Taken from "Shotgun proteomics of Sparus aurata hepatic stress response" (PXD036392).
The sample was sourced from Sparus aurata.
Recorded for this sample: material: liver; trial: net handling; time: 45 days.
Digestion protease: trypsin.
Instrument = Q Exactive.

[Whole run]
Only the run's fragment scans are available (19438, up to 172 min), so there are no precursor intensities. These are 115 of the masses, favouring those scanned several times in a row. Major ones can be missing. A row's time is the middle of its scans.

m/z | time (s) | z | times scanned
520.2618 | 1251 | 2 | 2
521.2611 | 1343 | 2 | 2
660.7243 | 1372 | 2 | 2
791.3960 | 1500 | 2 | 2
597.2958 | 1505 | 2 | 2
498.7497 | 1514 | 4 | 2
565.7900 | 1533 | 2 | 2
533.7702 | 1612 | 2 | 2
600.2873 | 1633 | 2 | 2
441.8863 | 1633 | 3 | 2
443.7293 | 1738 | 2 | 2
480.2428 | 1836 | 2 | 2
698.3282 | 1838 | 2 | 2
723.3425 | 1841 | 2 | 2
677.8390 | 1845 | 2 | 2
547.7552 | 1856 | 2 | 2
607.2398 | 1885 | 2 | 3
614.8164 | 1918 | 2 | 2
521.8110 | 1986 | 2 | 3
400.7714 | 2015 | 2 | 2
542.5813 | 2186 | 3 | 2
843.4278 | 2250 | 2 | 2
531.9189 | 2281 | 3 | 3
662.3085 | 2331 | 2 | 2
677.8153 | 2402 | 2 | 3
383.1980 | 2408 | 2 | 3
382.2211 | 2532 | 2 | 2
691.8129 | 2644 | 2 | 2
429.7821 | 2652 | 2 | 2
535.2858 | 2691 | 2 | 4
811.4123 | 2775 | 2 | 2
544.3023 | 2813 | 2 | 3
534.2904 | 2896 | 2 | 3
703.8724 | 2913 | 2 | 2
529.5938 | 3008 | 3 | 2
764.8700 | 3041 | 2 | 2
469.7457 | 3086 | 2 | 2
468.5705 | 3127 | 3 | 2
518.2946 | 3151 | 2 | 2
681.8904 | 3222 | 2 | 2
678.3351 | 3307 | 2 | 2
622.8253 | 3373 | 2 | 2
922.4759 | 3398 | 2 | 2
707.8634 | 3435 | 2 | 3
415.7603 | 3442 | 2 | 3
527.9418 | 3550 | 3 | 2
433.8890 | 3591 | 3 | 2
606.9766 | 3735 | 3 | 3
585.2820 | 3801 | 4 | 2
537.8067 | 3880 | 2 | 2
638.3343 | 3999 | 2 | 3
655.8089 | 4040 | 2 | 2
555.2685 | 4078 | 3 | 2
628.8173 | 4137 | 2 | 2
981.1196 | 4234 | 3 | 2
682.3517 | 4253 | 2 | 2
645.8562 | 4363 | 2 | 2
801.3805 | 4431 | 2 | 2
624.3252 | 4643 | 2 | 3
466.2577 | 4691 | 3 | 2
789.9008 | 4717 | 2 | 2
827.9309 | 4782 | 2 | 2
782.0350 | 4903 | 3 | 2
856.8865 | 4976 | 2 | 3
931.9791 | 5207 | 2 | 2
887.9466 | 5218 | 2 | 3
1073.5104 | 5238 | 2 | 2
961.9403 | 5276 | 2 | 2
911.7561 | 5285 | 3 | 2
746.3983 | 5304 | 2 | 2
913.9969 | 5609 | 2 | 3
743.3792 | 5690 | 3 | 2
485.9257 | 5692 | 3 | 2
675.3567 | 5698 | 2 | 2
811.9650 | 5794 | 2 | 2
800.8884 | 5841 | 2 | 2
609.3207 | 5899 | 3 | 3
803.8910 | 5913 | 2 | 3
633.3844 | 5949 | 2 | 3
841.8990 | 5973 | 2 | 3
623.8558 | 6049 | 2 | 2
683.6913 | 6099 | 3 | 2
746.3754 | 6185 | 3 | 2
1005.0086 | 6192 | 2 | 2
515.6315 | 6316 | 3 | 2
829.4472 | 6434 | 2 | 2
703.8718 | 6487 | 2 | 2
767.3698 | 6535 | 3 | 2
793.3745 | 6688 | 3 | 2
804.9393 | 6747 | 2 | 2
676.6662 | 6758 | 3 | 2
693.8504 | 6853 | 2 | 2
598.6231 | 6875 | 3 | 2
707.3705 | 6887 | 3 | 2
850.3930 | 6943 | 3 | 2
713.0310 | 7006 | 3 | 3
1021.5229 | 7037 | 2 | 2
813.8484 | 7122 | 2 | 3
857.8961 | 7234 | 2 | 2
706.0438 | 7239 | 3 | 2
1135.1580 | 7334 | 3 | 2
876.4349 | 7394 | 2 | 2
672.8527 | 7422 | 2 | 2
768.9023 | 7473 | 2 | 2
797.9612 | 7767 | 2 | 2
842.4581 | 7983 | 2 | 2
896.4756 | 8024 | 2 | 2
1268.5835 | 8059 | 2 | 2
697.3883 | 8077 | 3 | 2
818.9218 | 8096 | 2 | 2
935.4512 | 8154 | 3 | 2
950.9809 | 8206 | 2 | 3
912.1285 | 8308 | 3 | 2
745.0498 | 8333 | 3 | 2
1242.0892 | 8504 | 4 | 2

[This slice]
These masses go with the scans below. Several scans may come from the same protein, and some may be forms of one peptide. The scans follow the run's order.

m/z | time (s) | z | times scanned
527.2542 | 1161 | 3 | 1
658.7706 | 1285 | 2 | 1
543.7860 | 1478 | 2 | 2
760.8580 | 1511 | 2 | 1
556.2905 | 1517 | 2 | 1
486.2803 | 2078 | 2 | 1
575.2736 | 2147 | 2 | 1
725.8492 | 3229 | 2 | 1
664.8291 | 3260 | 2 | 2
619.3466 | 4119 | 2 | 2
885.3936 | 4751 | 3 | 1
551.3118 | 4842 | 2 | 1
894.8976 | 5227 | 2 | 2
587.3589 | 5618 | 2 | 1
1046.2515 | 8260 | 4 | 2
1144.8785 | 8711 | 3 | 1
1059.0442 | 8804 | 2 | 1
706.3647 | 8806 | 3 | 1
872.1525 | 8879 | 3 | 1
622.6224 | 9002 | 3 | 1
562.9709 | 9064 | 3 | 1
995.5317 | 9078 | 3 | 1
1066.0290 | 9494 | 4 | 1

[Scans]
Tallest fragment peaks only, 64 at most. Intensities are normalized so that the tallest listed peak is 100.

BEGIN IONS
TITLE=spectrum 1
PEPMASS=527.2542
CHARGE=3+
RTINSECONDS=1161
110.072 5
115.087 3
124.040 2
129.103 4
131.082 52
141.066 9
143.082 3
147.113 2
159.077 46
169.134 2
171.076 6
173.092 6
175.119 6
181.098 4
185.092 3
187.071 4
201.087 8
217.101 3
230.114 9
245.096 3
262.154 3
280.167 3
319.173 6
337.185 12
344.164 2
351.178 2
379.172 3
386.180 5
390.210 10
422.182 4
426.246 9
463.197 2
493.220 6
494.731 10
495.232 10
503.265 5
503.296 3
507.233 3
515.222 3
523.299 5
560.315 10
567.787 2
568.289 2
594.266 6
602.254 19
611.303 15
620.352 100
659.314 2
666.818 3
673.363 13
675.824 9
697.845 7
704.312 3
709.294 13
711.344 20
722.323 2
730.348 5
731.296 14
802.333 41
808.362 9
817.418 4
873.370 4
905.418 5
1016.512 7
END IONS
Marked peaks: internal AA-CO 115.087 | a2+ 131.082 | b2-H2O+ 141.066 | internal AA 143.082 | b2+ 159.077 | internal AE-CO 173.092 | y1+ 175.119 | internal EG 187.071 | internal AE 201.087 | b3+ 230.114 | y5++ 262.154 | internal GGRD 386.180 | y4+ 426.246 | y10++ 503.265 | y5+ 523.299 | y11++ 567.787 | y11++ M+1 568.289 | y12++ 611.303 | y6+ 620.352 | y13-H2O++ 666.818 | y13++ 675.824 | y14++ 711.344
Candidate: SAAESEGGRDPPPGPR
ID confidence: near certain, 99%
Alternatives: -
Source protein: Ubiquitin carboxyl-terminal hydrolase (USP5, A0A671YHY2)
Probably co-isolated: M[+15.9949]PVDTAC[+57.0215]SR, 2+, precursor 526.73. Ions: b2+ 245.096 | b3+ 344.164 | y3+ 422.182 | y4+ 493.220 | y5+ 594.266 | y6+ 709.294 | y7+ 808.362 | y8+ 905.418

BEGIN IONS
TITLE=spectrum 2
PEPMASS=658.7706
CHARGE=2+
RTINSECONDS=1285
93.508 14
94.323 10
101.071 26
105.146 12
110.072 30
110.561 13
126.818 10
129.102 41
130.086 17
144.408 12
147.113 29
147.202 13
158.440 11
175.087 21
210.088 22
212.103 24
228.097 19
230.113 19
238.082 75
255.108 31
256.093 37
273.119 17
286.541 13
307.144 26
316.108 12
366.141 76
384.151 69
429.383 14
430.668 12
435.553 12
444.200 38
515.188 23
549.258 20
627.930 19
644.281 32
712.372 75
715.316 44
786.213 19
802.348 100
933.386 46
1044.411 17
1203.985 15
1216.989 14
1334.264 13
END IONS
Marked peaks: imm H 110.072 | y1-H2O+ 129.102 | y1-NH3+ 130.086 | y1+ 147.113 | internal SAA-H2O 212.103 | internal SAA 230.113 | b3-H2O+ 255.108 | b3-NH3+ 256.093 | b3+ 273.119 | y2+ 307.144 | b4-H2O+ 366.141 | b4+ 384.151 | y3+ 444.200 | b5+ 515.188 | y5+ 644.281 | y6+ 715.316 | y7+ 802.348 | y8+ 933.386 | y9+ 1044.411
Candidate: GNTQ[-17.0265]MSAAEHC[+57.0215]K
ID confidence: toss-up, 45%
Alternatives: GN[-17.0265]TQMSAAEHC[+57.0215]K - long shot, 30%
Source protein: Elongation factor 2 (EEF2, A0A671UK57), if the peptide is right

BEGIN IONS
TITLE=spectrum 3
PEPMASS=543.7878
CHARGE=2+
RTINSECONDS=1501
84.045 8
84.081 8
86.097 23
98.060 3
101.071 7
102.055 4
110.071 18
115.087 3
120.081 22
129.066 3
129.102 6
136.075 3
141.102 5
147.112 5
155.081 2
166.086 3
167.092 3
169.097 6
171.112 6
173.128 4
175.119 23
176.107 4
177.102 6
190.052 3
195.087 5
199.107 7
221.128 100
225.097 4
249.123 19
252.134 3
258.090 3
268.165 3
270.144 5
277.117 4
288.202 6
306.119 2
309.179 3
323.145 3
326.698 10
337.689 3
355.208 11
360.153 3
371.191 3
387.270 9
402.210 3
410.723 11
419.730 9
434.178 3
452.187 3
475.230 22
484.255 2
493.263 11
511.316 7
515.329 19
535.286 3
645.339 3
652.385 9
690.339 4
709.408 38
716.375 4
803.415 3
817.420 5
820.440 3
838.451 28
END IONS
Marked peaks: imm E-H2O 84.045 | imm L/I 86.097 | imm Q 101.071 | imm E 102.055 | imm H 110.071 | imm F 120.081 | internal GH-CO 167.092 | y1+ 175.119 | internal GH 195.087 | a2+ 221.128 | b2+ 249.123 | internal FE 277.117 | y2+ 288.202 | internal GHQ 323.145 | y5++ 326.698 | y6++ 355.208 | b3-H2O+ 360.153 | y3+ 387.270 | y7-H2O++ 410.723 | y7++ 419.730 | internal EGHQ 452.187 | y8-H2O++ 484.255 | y8++ 493.263 | y4+ 515.329 | y5+ 652.385 | y6+ 709.408 | y7-H2O+ 820.440 | y7+ 838.451
Candidate: TFEGHQVLR
ID confidence: near certain, 99%
Alternatives: -
Source protein: a variant or close relative of Carboxypeptidase A1 (CPA1, A0A671V097)

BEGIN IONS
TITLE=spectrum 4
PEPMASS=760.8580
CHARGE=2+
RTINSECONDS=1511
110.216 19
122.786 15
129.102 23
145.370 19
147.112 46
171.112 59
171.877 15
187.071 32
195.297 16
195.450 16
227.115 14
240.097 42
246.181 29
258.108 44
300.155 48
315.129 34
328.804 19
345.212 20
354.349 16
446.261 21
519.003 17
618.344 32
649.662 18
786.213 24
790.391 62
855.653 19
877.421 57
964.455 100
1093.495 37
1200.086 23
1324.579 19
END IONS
Marked peaks: y1-H2O+ 129.102 | y1+ 147.112 | b2+ 171.112 | internal GE 187.071 | internal EQ-H2O 240.097 | y2+ 246.181 | internal EQ 258.108 | b3+ 300.155 | internal GEQ 315.129 | y4+ 446.261 | y6+ 618.344 | y8+ 790.391 | y9+ 877.421 | y10+ 964.455 | y11+ 1093.495
Candidate: LGEQESSGDTAAEVK
ID confidence: near certain, 99%
Alternatives: -
Source protein: peptidylprolyl isomerase (FKBP15, A0A671YV90)

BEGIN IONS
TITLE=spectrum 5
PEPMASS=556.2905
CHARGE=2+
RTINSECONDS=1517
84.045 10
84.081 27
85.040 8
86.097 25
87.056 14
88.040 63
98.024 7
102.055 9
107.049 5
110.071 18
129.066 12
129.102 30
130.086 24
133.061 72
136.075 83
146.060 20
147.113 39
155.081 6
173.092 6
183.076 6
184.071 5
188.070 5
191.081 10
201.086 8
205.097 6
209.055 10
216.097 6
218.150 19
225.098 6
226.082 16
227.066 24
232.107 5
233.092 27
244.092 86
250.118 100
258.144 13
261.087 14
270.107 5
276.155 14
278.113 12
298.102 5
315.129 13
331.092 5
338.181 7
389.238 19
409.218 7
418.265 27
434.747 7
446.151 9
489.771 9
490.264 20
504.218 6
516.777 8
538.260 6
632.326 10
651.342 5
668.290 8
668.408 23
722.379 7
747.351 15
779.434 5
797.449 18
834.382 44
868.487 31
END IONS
Marked peaks: imm E-H2O 84.045 | imm K-NH3 84.081 | imm L/I 86.097 | a1+ 88.040 | imm E 102.055 | imm H 110.071 | y1-H2O+ 129.102 | y1-NH3+ 130.086 | y1+ 147.113 | internal AE-CO 173.092 | internal AE-H2O 183.076 | internal AE 201.086 | a2+ 216.097 | y2+ 218.150 | internal HS 225.098 | b2-H2O+ 226.082 | b2-NH3+ 227.066 | b2+ 244.092 | b3-NH3+ 298.102 | b3+ 315.129 | internal LHS 338.181 | internal HSLA 409.218 | y4+ 418.265 | y8++ 434.747 | y9-H2O++ 489.771 | y9-NH3++ 490.264 | y6+ 668.408 | y7-H2O+ 779.434 | y7+ 797.449 | y8+ 868.487
Candidate: DQAELHSLAK
ID confidence: near certain, 99%
Alternatives: -
Source protein: Carboxypeptidase A1 (CPA1, A0A671V097)
Probably co-isolated: NYSDNELEK, 2+, precursor 556.25. Ions: y2+ 276.155 | b2+ 278.113 | y3+ 389.238 | y5+ 632.326 | y6+ 747.351 | y7+ 834.382

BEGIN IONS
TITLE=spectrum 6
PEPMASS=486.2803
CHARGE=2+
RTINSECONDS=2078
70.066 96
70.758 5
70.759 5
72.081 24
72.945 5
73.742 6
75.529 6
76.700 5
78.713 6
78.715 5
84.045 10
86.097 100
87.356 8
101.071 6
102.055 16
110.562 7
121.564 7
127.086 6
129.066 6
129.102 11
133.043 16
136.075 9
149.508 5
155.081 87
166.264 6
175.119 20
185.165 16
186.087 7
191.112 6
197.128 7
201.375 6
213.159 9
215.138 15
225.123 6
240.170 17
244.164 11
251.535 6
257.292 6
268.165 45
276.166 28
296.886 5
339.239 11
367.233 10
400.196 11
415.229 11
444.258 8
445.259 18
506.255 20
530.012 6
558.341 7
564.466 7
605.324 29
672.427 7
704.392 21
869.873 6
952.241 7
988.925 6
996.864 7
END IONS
Marked peaks: imm P 70.066 | imm V 72.081 | imm E-H2O 84.045 | imm L/I 86.097 | imm E 102.055 | a2+ 127.086 | b2+ 155.081 | y1+ 175.119 | internal IV-CO 185.165 | internal IV 213.159 | a3+ 240.170 | b3+ 268.165 | y2+ 276.166 | a4+ 339.239 | b4+ 367.233 | y4+ 506.255 | y5+ 605.324 | y6+ 704.392
Candidate: PGIVVTETR
ID confidence: near certain, 99%
Alternatives: -
Source protein: Elongation factor 2 (EEF2, A0A671UK57)

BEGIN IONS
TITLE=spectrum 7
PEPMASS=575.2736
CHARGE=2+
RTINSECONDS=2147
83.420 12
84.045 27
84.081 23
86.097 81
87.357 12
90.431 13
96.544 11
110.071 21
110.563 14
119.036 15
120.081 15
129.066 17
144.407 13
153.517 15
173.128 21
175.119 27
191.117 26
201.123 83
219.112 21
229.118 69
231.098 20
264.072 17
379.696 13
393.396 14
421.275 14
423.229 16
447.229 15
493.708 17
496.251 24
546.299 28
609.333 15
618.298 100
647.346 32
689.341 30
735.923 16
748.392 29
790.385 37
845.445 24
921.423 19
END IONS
Marked peaks: imm E-H2O 84.045 | y1+ 175.119 | a2+ 201.123 | b2+ 229.118 | y5+ 618.298 | y6+ 689.341 | y7+ 790.385 | y8+ 921.423
Candidate: VEMTAPVSC[+57.0215]R
ID confidence: near certain, 99%
Alternatives: -
Source protein: Heme binding protein 2 (HEBP2, A0A671XDL5)

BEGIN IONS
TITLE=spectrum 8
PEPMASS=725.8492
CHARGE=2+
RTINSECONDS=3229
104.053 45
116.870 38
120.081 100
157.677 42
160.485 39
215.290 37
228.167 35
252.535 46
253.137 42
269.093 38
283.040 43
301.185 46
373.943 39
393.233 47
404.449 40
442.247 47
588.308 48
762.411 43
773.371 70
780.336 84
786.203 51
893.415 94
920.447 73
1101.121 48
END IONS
Marked peaks: y7+ 780.336 | y8+ 893.415
Candidate: ISEDLLSENSESK
ID confidence: toss-up, 60%
Alternatives: -
Source protein: UDP-glucose glycoprotein glucosyltransferase 2 (UGGT2, A0A671VZ49), if the peptide is right

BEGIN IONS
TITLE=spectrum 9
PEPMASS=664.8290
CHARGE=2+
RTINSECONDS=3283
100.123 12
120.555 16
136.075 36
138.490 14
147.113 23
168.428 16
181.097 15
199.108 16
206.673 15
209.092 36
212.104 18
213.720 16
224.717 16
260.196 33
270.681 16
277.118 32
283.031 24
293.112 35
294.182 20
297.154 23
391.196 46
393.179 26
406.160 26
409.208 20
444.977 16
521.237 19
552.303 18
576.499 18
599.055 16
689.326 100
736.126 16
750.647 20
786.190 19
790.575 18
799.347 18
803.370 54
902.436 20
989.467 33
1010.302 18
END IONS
Marked peaks: y1+ 147.113 | a2+ 199.108 | b2-H2O+ 209.092 | internal PAQ 297.154 | y3+ 393.179 | b4-H2O+ 409.208 | y4+ 521.237 | y6+ 689.326 | y7+ 803.370 | y8+ 902.436 | y9+ 989.467
Candidate: EPISVNPAQMDK
ID confidence: near certain, 99%
Alternatives: -
Source protein: Carbonic anhydrase (cahz, A0A671VMP8)

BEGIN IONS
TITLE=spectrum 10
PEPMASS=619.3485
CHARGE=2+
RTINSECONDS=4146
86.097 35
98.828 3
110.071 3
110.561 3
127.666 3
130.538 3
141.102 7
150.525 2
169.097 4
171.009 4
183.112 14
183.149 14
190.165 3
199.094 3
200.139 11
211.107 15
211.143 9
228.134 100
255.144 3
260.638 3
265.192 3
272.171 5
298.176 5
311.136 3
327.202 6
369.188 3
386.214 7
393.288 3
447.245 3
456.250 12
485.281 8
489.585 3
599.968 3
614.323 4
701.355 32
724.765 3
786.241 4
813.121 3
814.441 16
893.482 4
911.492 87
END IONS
Marked peaks: imm L/I 86.097 | internal PL-CO 183.149 | a2+ 200.139 | b2-NH3+ 211.107 | internal PL 211.143 | b2+ 228.134 | y2-NH3+ 255.144 | y2+ 272.171 | internal PLS 298.176 | b3+ 327.202 | y3-NH3+ 369.188 | y3+ 386.214 | y8-H2O++ 447.245 | y8++ 456.250 | y4+ 485.281 | y5+ 614.323 | y6+ 701.355 | y7+ 814.441 | y8-H2O+ 893.482 | y8+ 911.492
Candidate: LNVPLSEVNPR
ID confidence: near certain, 99%
Alternatives: -
Source protein: Sodium/potassium-transporting ATPase subunit alpha (ATP1A1, A0A671YXN3)

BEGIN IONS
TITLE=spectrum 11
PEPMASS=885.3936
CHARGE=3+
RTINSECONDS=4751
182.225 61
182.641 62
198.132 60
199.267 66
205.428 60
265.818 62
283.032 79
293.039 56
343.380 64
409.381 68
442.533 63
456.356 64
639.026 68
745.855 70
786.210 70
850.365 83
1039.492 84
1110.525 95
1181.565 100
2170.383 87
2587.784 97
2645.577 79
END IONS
Marked peaks: b7+ 850.365 | y9+ 1039.492 | y10+ 1110.525 | y11+ 1181.565
Candidate: NAYTRDEFTNTC[+57.0215]AADAEIETAYK
ID confidence: toss-up, 60%
Alternatives: -
Source protein: Chloride intracellular channel protein (CLIC5, A0A671UMQ0), if the peptide is right

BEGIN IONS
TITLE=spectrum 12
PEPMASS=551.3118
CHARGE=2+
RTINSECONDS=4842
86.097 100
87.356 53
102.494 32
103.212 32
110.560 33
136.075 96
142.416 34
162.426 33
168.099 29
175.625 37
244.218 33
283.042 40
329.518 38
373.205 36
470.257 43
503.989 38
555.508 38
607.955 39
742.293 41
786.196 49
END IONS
Marked peaks: imm L/I 86.097 | imm Y 136.075 | y3+ 373.205 | y4+ 470.257
Candidate: YIELLPPEK
ID confidence: very likely, 90%
Alternatives: -
Source protein: Testin (TES, A0A671V1X9)

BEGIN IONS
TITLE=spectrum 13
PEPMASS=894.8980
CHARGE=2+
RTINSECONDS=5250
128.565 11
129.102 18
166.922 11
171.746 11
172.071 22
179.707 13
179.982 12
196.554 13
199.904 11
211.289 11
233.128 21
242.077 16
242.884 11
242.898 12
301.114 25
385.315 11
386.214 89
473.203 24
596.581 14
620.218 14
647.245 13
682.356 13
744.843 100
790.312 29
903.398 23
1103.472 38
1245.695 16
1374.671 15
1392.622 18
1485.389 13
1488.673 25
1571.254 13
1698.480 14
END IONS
Marked peaks: b2+ 172.071 | b3+ 301.114 | y3+ 386.214 | internal PPYD 473.203 | y12++ 744.843 | y6+ 790.312 | y7+ 903.398 | y12+ 1488.673
Candidate: NGEPPYDLIEC[+57.0215]DPNR
ID confidence: very likely, 90%
Alternatives: -
Source protein: Dimethylglycine dehydrogenase, mitochondrial (DMGDH, A0A671VKX2)

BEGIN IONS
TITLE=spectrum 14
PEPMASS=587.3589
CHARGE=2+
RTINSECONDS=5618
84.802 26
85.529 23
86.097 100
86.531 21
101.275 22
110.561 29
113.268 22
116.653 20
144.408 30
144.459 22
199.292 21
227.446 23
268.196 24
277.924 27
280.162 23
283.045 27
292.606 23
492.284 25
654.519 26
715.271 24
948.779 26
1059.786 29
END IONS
Marked peaks: y4+ 492.284
Candidate: AKSKPVAFAVR
ID confidence: toss-up, 60%
Alternatives: -
Source protein: Calcium channel, voltage-dependent, beta 2b (cacnb2b, A0A671U3U1), if the peptide is right

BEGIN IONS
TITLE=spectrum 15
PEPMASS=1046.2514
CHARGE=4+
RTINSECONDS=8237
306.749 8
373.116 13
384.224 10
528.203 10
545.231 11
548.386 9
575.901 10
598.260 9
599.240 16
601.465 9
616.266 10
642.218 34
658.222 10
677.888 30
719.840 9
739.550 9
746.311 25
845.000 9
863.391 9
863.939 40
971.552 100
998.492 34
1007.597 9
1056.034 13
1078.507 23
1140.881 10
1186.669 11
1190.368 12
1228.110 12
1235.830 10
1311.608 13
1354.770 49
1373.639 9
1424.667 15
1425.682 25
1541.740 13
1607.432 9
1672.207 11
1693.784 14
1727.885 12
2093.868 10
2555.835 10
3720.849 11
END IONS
Marked peaks: internal DPC[+57.0215] 373.116 | internal PASK 384.224 | b6-NH3+ 528.203 | b6+ 545.231 | b7-H2O+ 598.260 | b7-NH3+ 599.240 | b7+ 616.266 | internal PGDPC[+57.0215]D 642.218 | y13++ 677.888 | b8-NH3+ 746.311 | y16++ 863.939 | y9+ 971.552 | y19++ 998.492 | y11+ 1186.669 | y13+ 1354.770
Candidate: SNTGGQAFPQC[+57.0215]VFDHWQILPGDPC[+57.0215]DPASKPGIVVTETR
ID confidence: toss-up, 60%
Alternatives: -
Source protein: Elongation factor 2 (EEF2, A0A671UK57), if the peptide is right

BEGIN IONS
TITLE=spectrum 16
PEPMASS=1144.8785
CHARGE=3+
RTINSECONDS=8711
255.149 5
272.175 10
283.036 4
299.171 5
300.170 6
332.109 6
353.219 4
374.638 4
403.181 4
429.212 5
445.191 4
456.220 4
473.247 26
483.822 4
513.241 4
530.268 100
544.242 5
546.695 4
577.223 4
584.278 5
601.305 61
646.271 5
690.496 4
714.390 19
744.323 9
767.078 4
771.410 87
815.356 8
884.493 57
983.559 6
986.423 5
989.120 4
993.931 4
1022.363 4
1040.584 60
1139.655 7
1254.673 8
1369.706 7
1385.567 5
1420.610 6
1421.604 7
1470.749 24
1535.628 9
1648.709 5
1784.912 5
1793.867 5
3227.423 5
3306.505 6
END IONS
Marked peaks: a2+ 272.175 | internal GIAG 299.171 | b2+ 300.170 | internal TDD 332.109 | b3+ 429.212 | internal ITDD 445.191 | y4-NH3+ 456.220 | y4+ 473.247 | y5-NH3+ 513.241 | y5+ 530.268 | b4+ 544.242 | y6-NH3+ 584.278 | y6+ 601.305 | y7+ 714.390 | b6+ 744.323 | y8+ 771.410 | b7+ 815.356 | y9+ 884.493 | y10+ 983.559 | b9+ 986.423 | y11+ 1040.584 | y12+ 1139.655 | y13+ 1254.673 | y14+ 1369.706 | b13+ 1420.610 | b13+ M+1 1421.604 | y15+ 1470.749 | b14+ 1535.628 | b15+ 1648.709 | y18+ 1784.912
Candidate: WIEDEAANGGYDVDISNITDDVGVLGIAGPNSR
ID confidence: near certain, 99%
Alternatives: -
Source protein: Dimethylglycine dehydrogenase, mitochondrial (DMGDH, A0A671VKX2)

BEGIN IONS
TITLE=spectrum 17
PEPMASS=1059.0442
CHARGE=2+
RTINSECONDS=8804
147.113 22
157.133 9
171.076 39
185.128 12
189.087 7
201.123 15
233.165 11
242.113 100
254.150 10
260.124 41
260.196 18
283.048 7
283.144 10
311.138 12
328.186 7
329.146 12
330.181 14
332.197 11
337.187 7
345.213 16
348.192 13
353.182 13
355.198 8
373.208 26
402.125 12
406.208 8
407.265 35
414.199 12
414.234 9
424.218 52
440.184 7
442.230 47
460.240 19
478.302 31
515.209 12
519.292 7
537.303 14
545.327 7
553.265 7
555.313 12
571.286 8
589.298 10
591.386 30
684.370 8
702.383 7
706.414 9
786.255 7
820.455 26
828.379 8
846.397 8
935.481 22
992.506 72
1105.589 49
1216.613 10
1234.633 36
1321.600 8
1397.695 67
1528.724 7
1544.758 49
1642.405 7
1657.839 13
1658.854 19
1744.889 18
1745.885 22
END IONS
Marked peaks: y1+ 147.113 | internal AI-CO 157.133 | b2-H2O+ 171.076 | internal AI 185.128 | b2+ 189.087 | internal IS 201.123 | b3-H2O+ 242.113 | b3+ 260.124 | y2+ 260.196 | internal FY-CO 283.144 | internal FY 311.138 | internal SLF-H2O 330.181 | internal LAF 332.197 | a4+ 345.213 | internal SLF 348.192 | b4-H2O+ 355.198 | b4+ 373.208 | internal GDND 402.125 | y3+ 407.265 | internal NDLA 414.199 | internal FYE 440.184 | b5-H2O+ 442.230 | b5+ 460.240 | y4+ 478.302 | internal LFYE 553.265 | b6-H2O+ 555.313 | y5+ 591.386 | b7-H2O+ 702.383 | y6+ 706.414 | y7+ 820.455 | y8+ 935.481 | y9+ 992.506 | y10+ 1105.589 | y11-H2O+ 1216.613 | y11+ 1234.633 | y12+ 1397.695 | y13+ 1544.758 | y14+ 1657.839 | y14+ M+1 1658.854 | y15+ 1744.889 | y15+ M+1 1745.885
Candidate: STAISLFYELGDNDLAFIK
ID confidence: near certain, 99%
Alternatives: -
Source protein: Elongation factor 2 (EEF2, A0A671UK57)

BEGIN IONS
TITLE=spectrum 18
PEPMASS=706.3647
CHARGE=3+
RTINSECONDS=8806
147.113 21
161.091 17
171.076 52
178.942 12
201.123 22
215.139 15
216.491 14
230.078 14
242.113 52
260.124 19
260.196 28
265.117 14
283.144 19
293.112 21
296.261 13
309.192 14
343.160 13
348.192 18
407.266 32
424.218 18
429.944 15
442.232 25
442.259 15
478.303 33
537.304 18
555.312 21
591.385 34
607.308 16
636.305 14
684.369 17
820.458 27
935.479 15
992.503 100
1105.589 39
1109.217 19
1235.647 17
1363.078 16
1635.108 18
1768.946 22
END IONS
The same neutral mass as scan 17, in a different charge state and at about the same time. Shared peaks include that scan's y2+, y3+, y4+, y5+, y7+, y8+, y9+ and y10+.
Marked peaks: y1+ 147.113 | a2+ 161.091 | b2-H2O+ 171.076 | internal IS 201.123 | internal DN 230.078 | b3-H2O+ 242.113 | b3+ 260.124 | y2+ 260.196 | internal YE-CO 265.117 | internal YE 293.112 | internal NDL 343.160 | internal SLF 348.192 | y3+ 407.266 | b5-H2O+ 442.232 | y4+ 478.303 | b6-H2O+ 555.312 | y5+ 591.385 | y7+ 820.458 | y8+ 935.479 | y9+ 992.503 | y10+ 1105.589
Candidate: STAISLFYELGDNDLAFIK
ID confidence: near certain, 99%
Alternatives: -
Source protein: Elongation factor 2 (EEF2, A0A671UK57)

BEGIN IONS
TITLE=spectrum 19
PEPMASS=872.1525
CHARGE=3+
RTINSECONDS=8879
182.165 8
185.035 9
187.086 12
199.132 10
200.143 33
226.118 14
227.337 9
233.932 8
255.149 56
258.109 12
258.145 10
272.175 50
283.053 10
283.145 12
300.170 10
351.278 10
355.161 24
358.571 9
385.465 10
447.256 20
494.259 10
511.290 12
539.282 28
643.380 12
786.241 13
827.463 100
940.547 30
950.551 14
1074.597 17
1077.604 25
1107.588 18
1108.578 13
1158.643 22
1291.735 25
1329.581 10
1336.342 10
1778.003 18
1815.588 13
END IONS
Marked peaks: internal PAG 226.118 | internal AGE 258.109 | y2-NH3+ 258.145 | a2+ 272.175 | b2+ 300.170 | internal PAGE 355.161 | y4+ 447.256 | internal PAGEAL 539.282 | y6+ 643.380 | y8+ 827.463 | y9+ 940.547 | y10+ 1077.604 | y12+ 1291.735
Candidate: WLPAGEALLQMITIHLPSPVTAQK
ID confidence: very likely, 90%
Alternatives: -
Source protein: Elongation factor 2 (EEF2, A0A671UK57)

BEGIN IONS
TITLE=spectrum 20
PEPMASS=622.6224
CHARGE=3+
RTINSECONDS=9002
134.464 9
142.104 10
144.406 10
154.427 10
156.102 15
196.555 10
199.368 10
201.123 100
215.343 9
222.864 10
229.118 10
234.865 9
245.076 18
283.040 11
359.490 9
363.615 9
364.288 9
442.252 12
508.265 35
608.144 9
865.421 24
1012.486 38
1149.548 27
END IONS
Marked peaks: a2+ 201.123 | b2+ 229.118 | internal ED 245.076 | y3+ 508.265 | y6+ 865.421 | y7+ 1012.486 | y8+ 1149.548
Candidate: DLEDMIHFELDFWR
ID confidence: very likely, 90%
Alternatives: -
Source protein: Carboxypeptidase A1 (CPA1, A0A671V097)

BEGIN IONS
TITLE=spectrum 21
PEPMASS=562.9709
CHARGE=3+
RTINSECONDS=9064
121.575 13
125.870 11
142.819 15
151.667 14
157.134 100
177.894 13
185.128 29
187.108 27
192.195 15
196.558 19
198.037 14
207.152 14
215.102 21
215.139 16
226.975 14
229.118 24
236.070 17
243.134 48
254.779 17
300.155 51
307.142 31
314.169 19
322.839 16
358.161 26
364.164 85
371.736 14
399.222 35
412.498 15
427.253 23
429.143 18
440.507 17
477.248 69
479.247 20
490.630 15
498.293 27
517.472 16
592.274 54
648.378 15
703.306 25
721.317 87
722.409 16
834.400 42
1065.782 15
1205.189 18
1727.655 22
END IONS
Marked peaks: a2+ 157.134 | b2+ 185.128 | internal DV-CO 187.108 | internal DV 215.102 | internal IE-CO 215.139 | internal LD 229.118 | internal IE 243.134 | b3+ 300.155 | y2+ 307.142 | internal DVV 314.169 | internal LED 358.161 | y3+ 364.164 | b4+ 399.222 | internal LDVV 427.253 | y4+ 477.248 | b5+ 498.293 | y5+ 592.274 | y6-H2O+ 703.306 | y6+ 721.317 | b7-H2O+ 722.409 | y7+ 834.400
Candidate: ALDVVIELLEDIGC[+57.0215]K
ID confidence: near certain, 99%
Alternatives: -
Source protein: PYD and CARD domain containing (LOC115567534, A0A671Y314)

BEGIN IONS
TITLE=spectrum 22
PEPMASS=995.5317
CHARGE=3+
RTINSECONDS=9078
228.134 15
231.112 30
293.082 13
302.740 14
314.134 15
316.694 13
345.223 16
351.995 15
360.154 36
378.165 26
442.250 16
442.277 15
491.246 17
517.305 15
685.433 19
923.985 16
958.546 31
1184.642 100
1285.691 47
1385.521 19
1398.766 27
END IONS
Marked peaks: internal LN 228.134 | b2-H2O+ 231.112 | internal PES 314.134 | y3+ 345.223 | b3-H2O+ 360.154 | b3+ 378.165 | b4+ 491.246 | y6+ 685.433 | y8+ 958.546 | y10+ 1184.642 | y11+ 1285.691 | y12+ 1398.766
Candidate: FTELPESPLLTLNMITPESWIVQAVR
ID confidence: very likely, 90%
Alternatives: -
Source protein: UDP-glucose glycoprotein glucosyltransferase 2 (UGGT2, A0A671VZ49)

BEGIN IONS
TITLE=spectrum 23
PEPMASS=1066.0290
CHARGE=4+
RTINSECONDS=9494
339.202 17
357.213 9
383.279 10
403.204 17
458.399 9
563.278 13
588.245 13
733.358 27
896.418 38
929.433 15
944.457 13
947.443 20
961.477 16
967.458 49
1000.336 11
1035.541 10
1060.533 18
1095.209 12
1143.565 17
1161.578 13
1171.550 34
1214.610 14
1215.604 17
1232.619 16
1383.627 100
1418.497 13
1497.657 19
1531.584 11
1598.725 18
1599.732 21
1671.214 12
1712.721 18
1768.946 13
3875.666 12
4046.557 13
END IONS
Marked peaks: b4-H2O+ 339.202 | b4+ 357.213 | y3+ 403.204 | y6+ 733.358 | y7+ 896.418 | b10-H2O+ 929.433 | b10+ 947.443 | y8+ 967.458 | b11+ 1060.533 | b12-H2O+ 1143.565 | b12+ 1161.578 | y10+ 1171.550 | b13-H2O+ 1214.610 | b13-H2O+ M+1 1215.604 | b13+ 1232.619 | y12+ 1383.627 | y13+ 1497.657 | y14+ 1598.725 | y14+ M+1 1599.732 | y15-NH3+ 1712.721
Candidate: IATAYGSDPALTAILNNMDIFLLIMTNPDGFAYTQTNNR
ID confidence: very likely, 90%
Alternatives: -
Source protein: Carboxypeptidase A1 (CPA1, A0A671V097)

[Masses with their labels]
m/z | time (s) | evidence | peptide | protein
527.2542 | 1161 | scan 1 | SAAESEGGRDPPPGPR | USP5
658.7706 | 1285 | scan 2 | GNTQ[-17.0265]MSAAEHC[+57.0215]K (only a guess) | EEF2, if the peptide is right
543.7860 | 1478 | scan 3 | TFEGHQVLR | a variant or close relative of CPA1
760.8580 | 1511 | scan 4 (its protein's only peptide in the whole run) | LGEQESSGDTAAEVK | FKBP15 (rests on one peptide)
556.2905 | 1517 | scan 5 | DQAELHSLAK | CPA1
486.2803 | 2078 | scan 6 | PGIVVTETR | EEF2
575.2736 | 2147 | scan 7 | VEMTAPVSC[+57.0215]R | HEBP2
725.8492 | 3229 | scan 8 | ISEDLLSENSESK (uncertain) | UGGT2, if the peptide is right
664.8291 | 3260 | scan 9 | EPISVNPAQMDK | cahz
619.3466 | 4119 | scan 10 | LNVPLSEVNPR | ATP1A1
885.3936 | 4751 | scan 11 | NAYTRDEFTNTC[+57.0215]AADAEIETAYK (uncertain) | CLIC5, if the peptide is right
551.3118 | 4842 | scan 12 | YIELLPPEK | TES
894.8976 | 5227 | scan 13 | NGEPPYDLIEC[+57.0215]DPNR | DMGDH
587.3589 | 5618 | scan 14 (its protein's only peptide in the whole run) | AKSKPVAFAVR (uncertain) | cacnb2b, if the peptide is right (rests on one peptide)
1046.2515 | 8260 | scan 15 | SNTGGQAFPQC[+57.0215]VFDHWQILPGDPC[+57.0215]DPASKPGIVVTETR (uncertain) | EEF2, if the peptide is right
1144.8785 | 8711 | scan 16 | WIEDEAANGGYDVDISNITDDVGVLGIAGPNSR | DMGDH
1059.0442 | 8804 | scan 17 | STAISLFYELGDNDLAFIK | EEF2
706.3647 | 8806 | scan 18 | STAISLFYELGDNDLAFIK | EEF2
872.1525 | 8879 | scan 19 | WLPAGEALLQMITIHLPSPVTAQK | EEF2
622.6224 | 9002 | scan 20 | DLEDMIHFELDFWR | CPA1
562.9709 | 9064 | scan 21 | ALDVVIELLEDIGC[+57.0215]K | PYD and CARD domain containing (A0A671Y314)
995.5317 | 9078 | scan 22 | FTELPESPLLTLNMITPESWIVQAVR | UGGT2
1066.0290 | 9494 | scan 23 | IATAYGSDPALTAILNNMDIFLLIMTNPDGFAYTQTNNR | CPA1

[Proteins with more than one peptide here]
- Scans 3, 5, 20 and 23: 4 peptides of Carboxypeptidase A1 (CPA1, A0A671V097) or of its close relatives.
- Scans 6, 17, 18 and 19: 3 peptides of Elongation factor 2 (EEF2, A0A671UK57). These scans cover residues 74-92, 345-368 and 833-841 of its 860 residues. Scans 2 and 15 may belong here too.
- Scans 13 and 16: 2 peptides of Dimethylglycine dehydrogenase, mitochondrial (DMGDH, A0A671VKX2). These scans cover residues 422-436 and 611-643 of its 870 residues.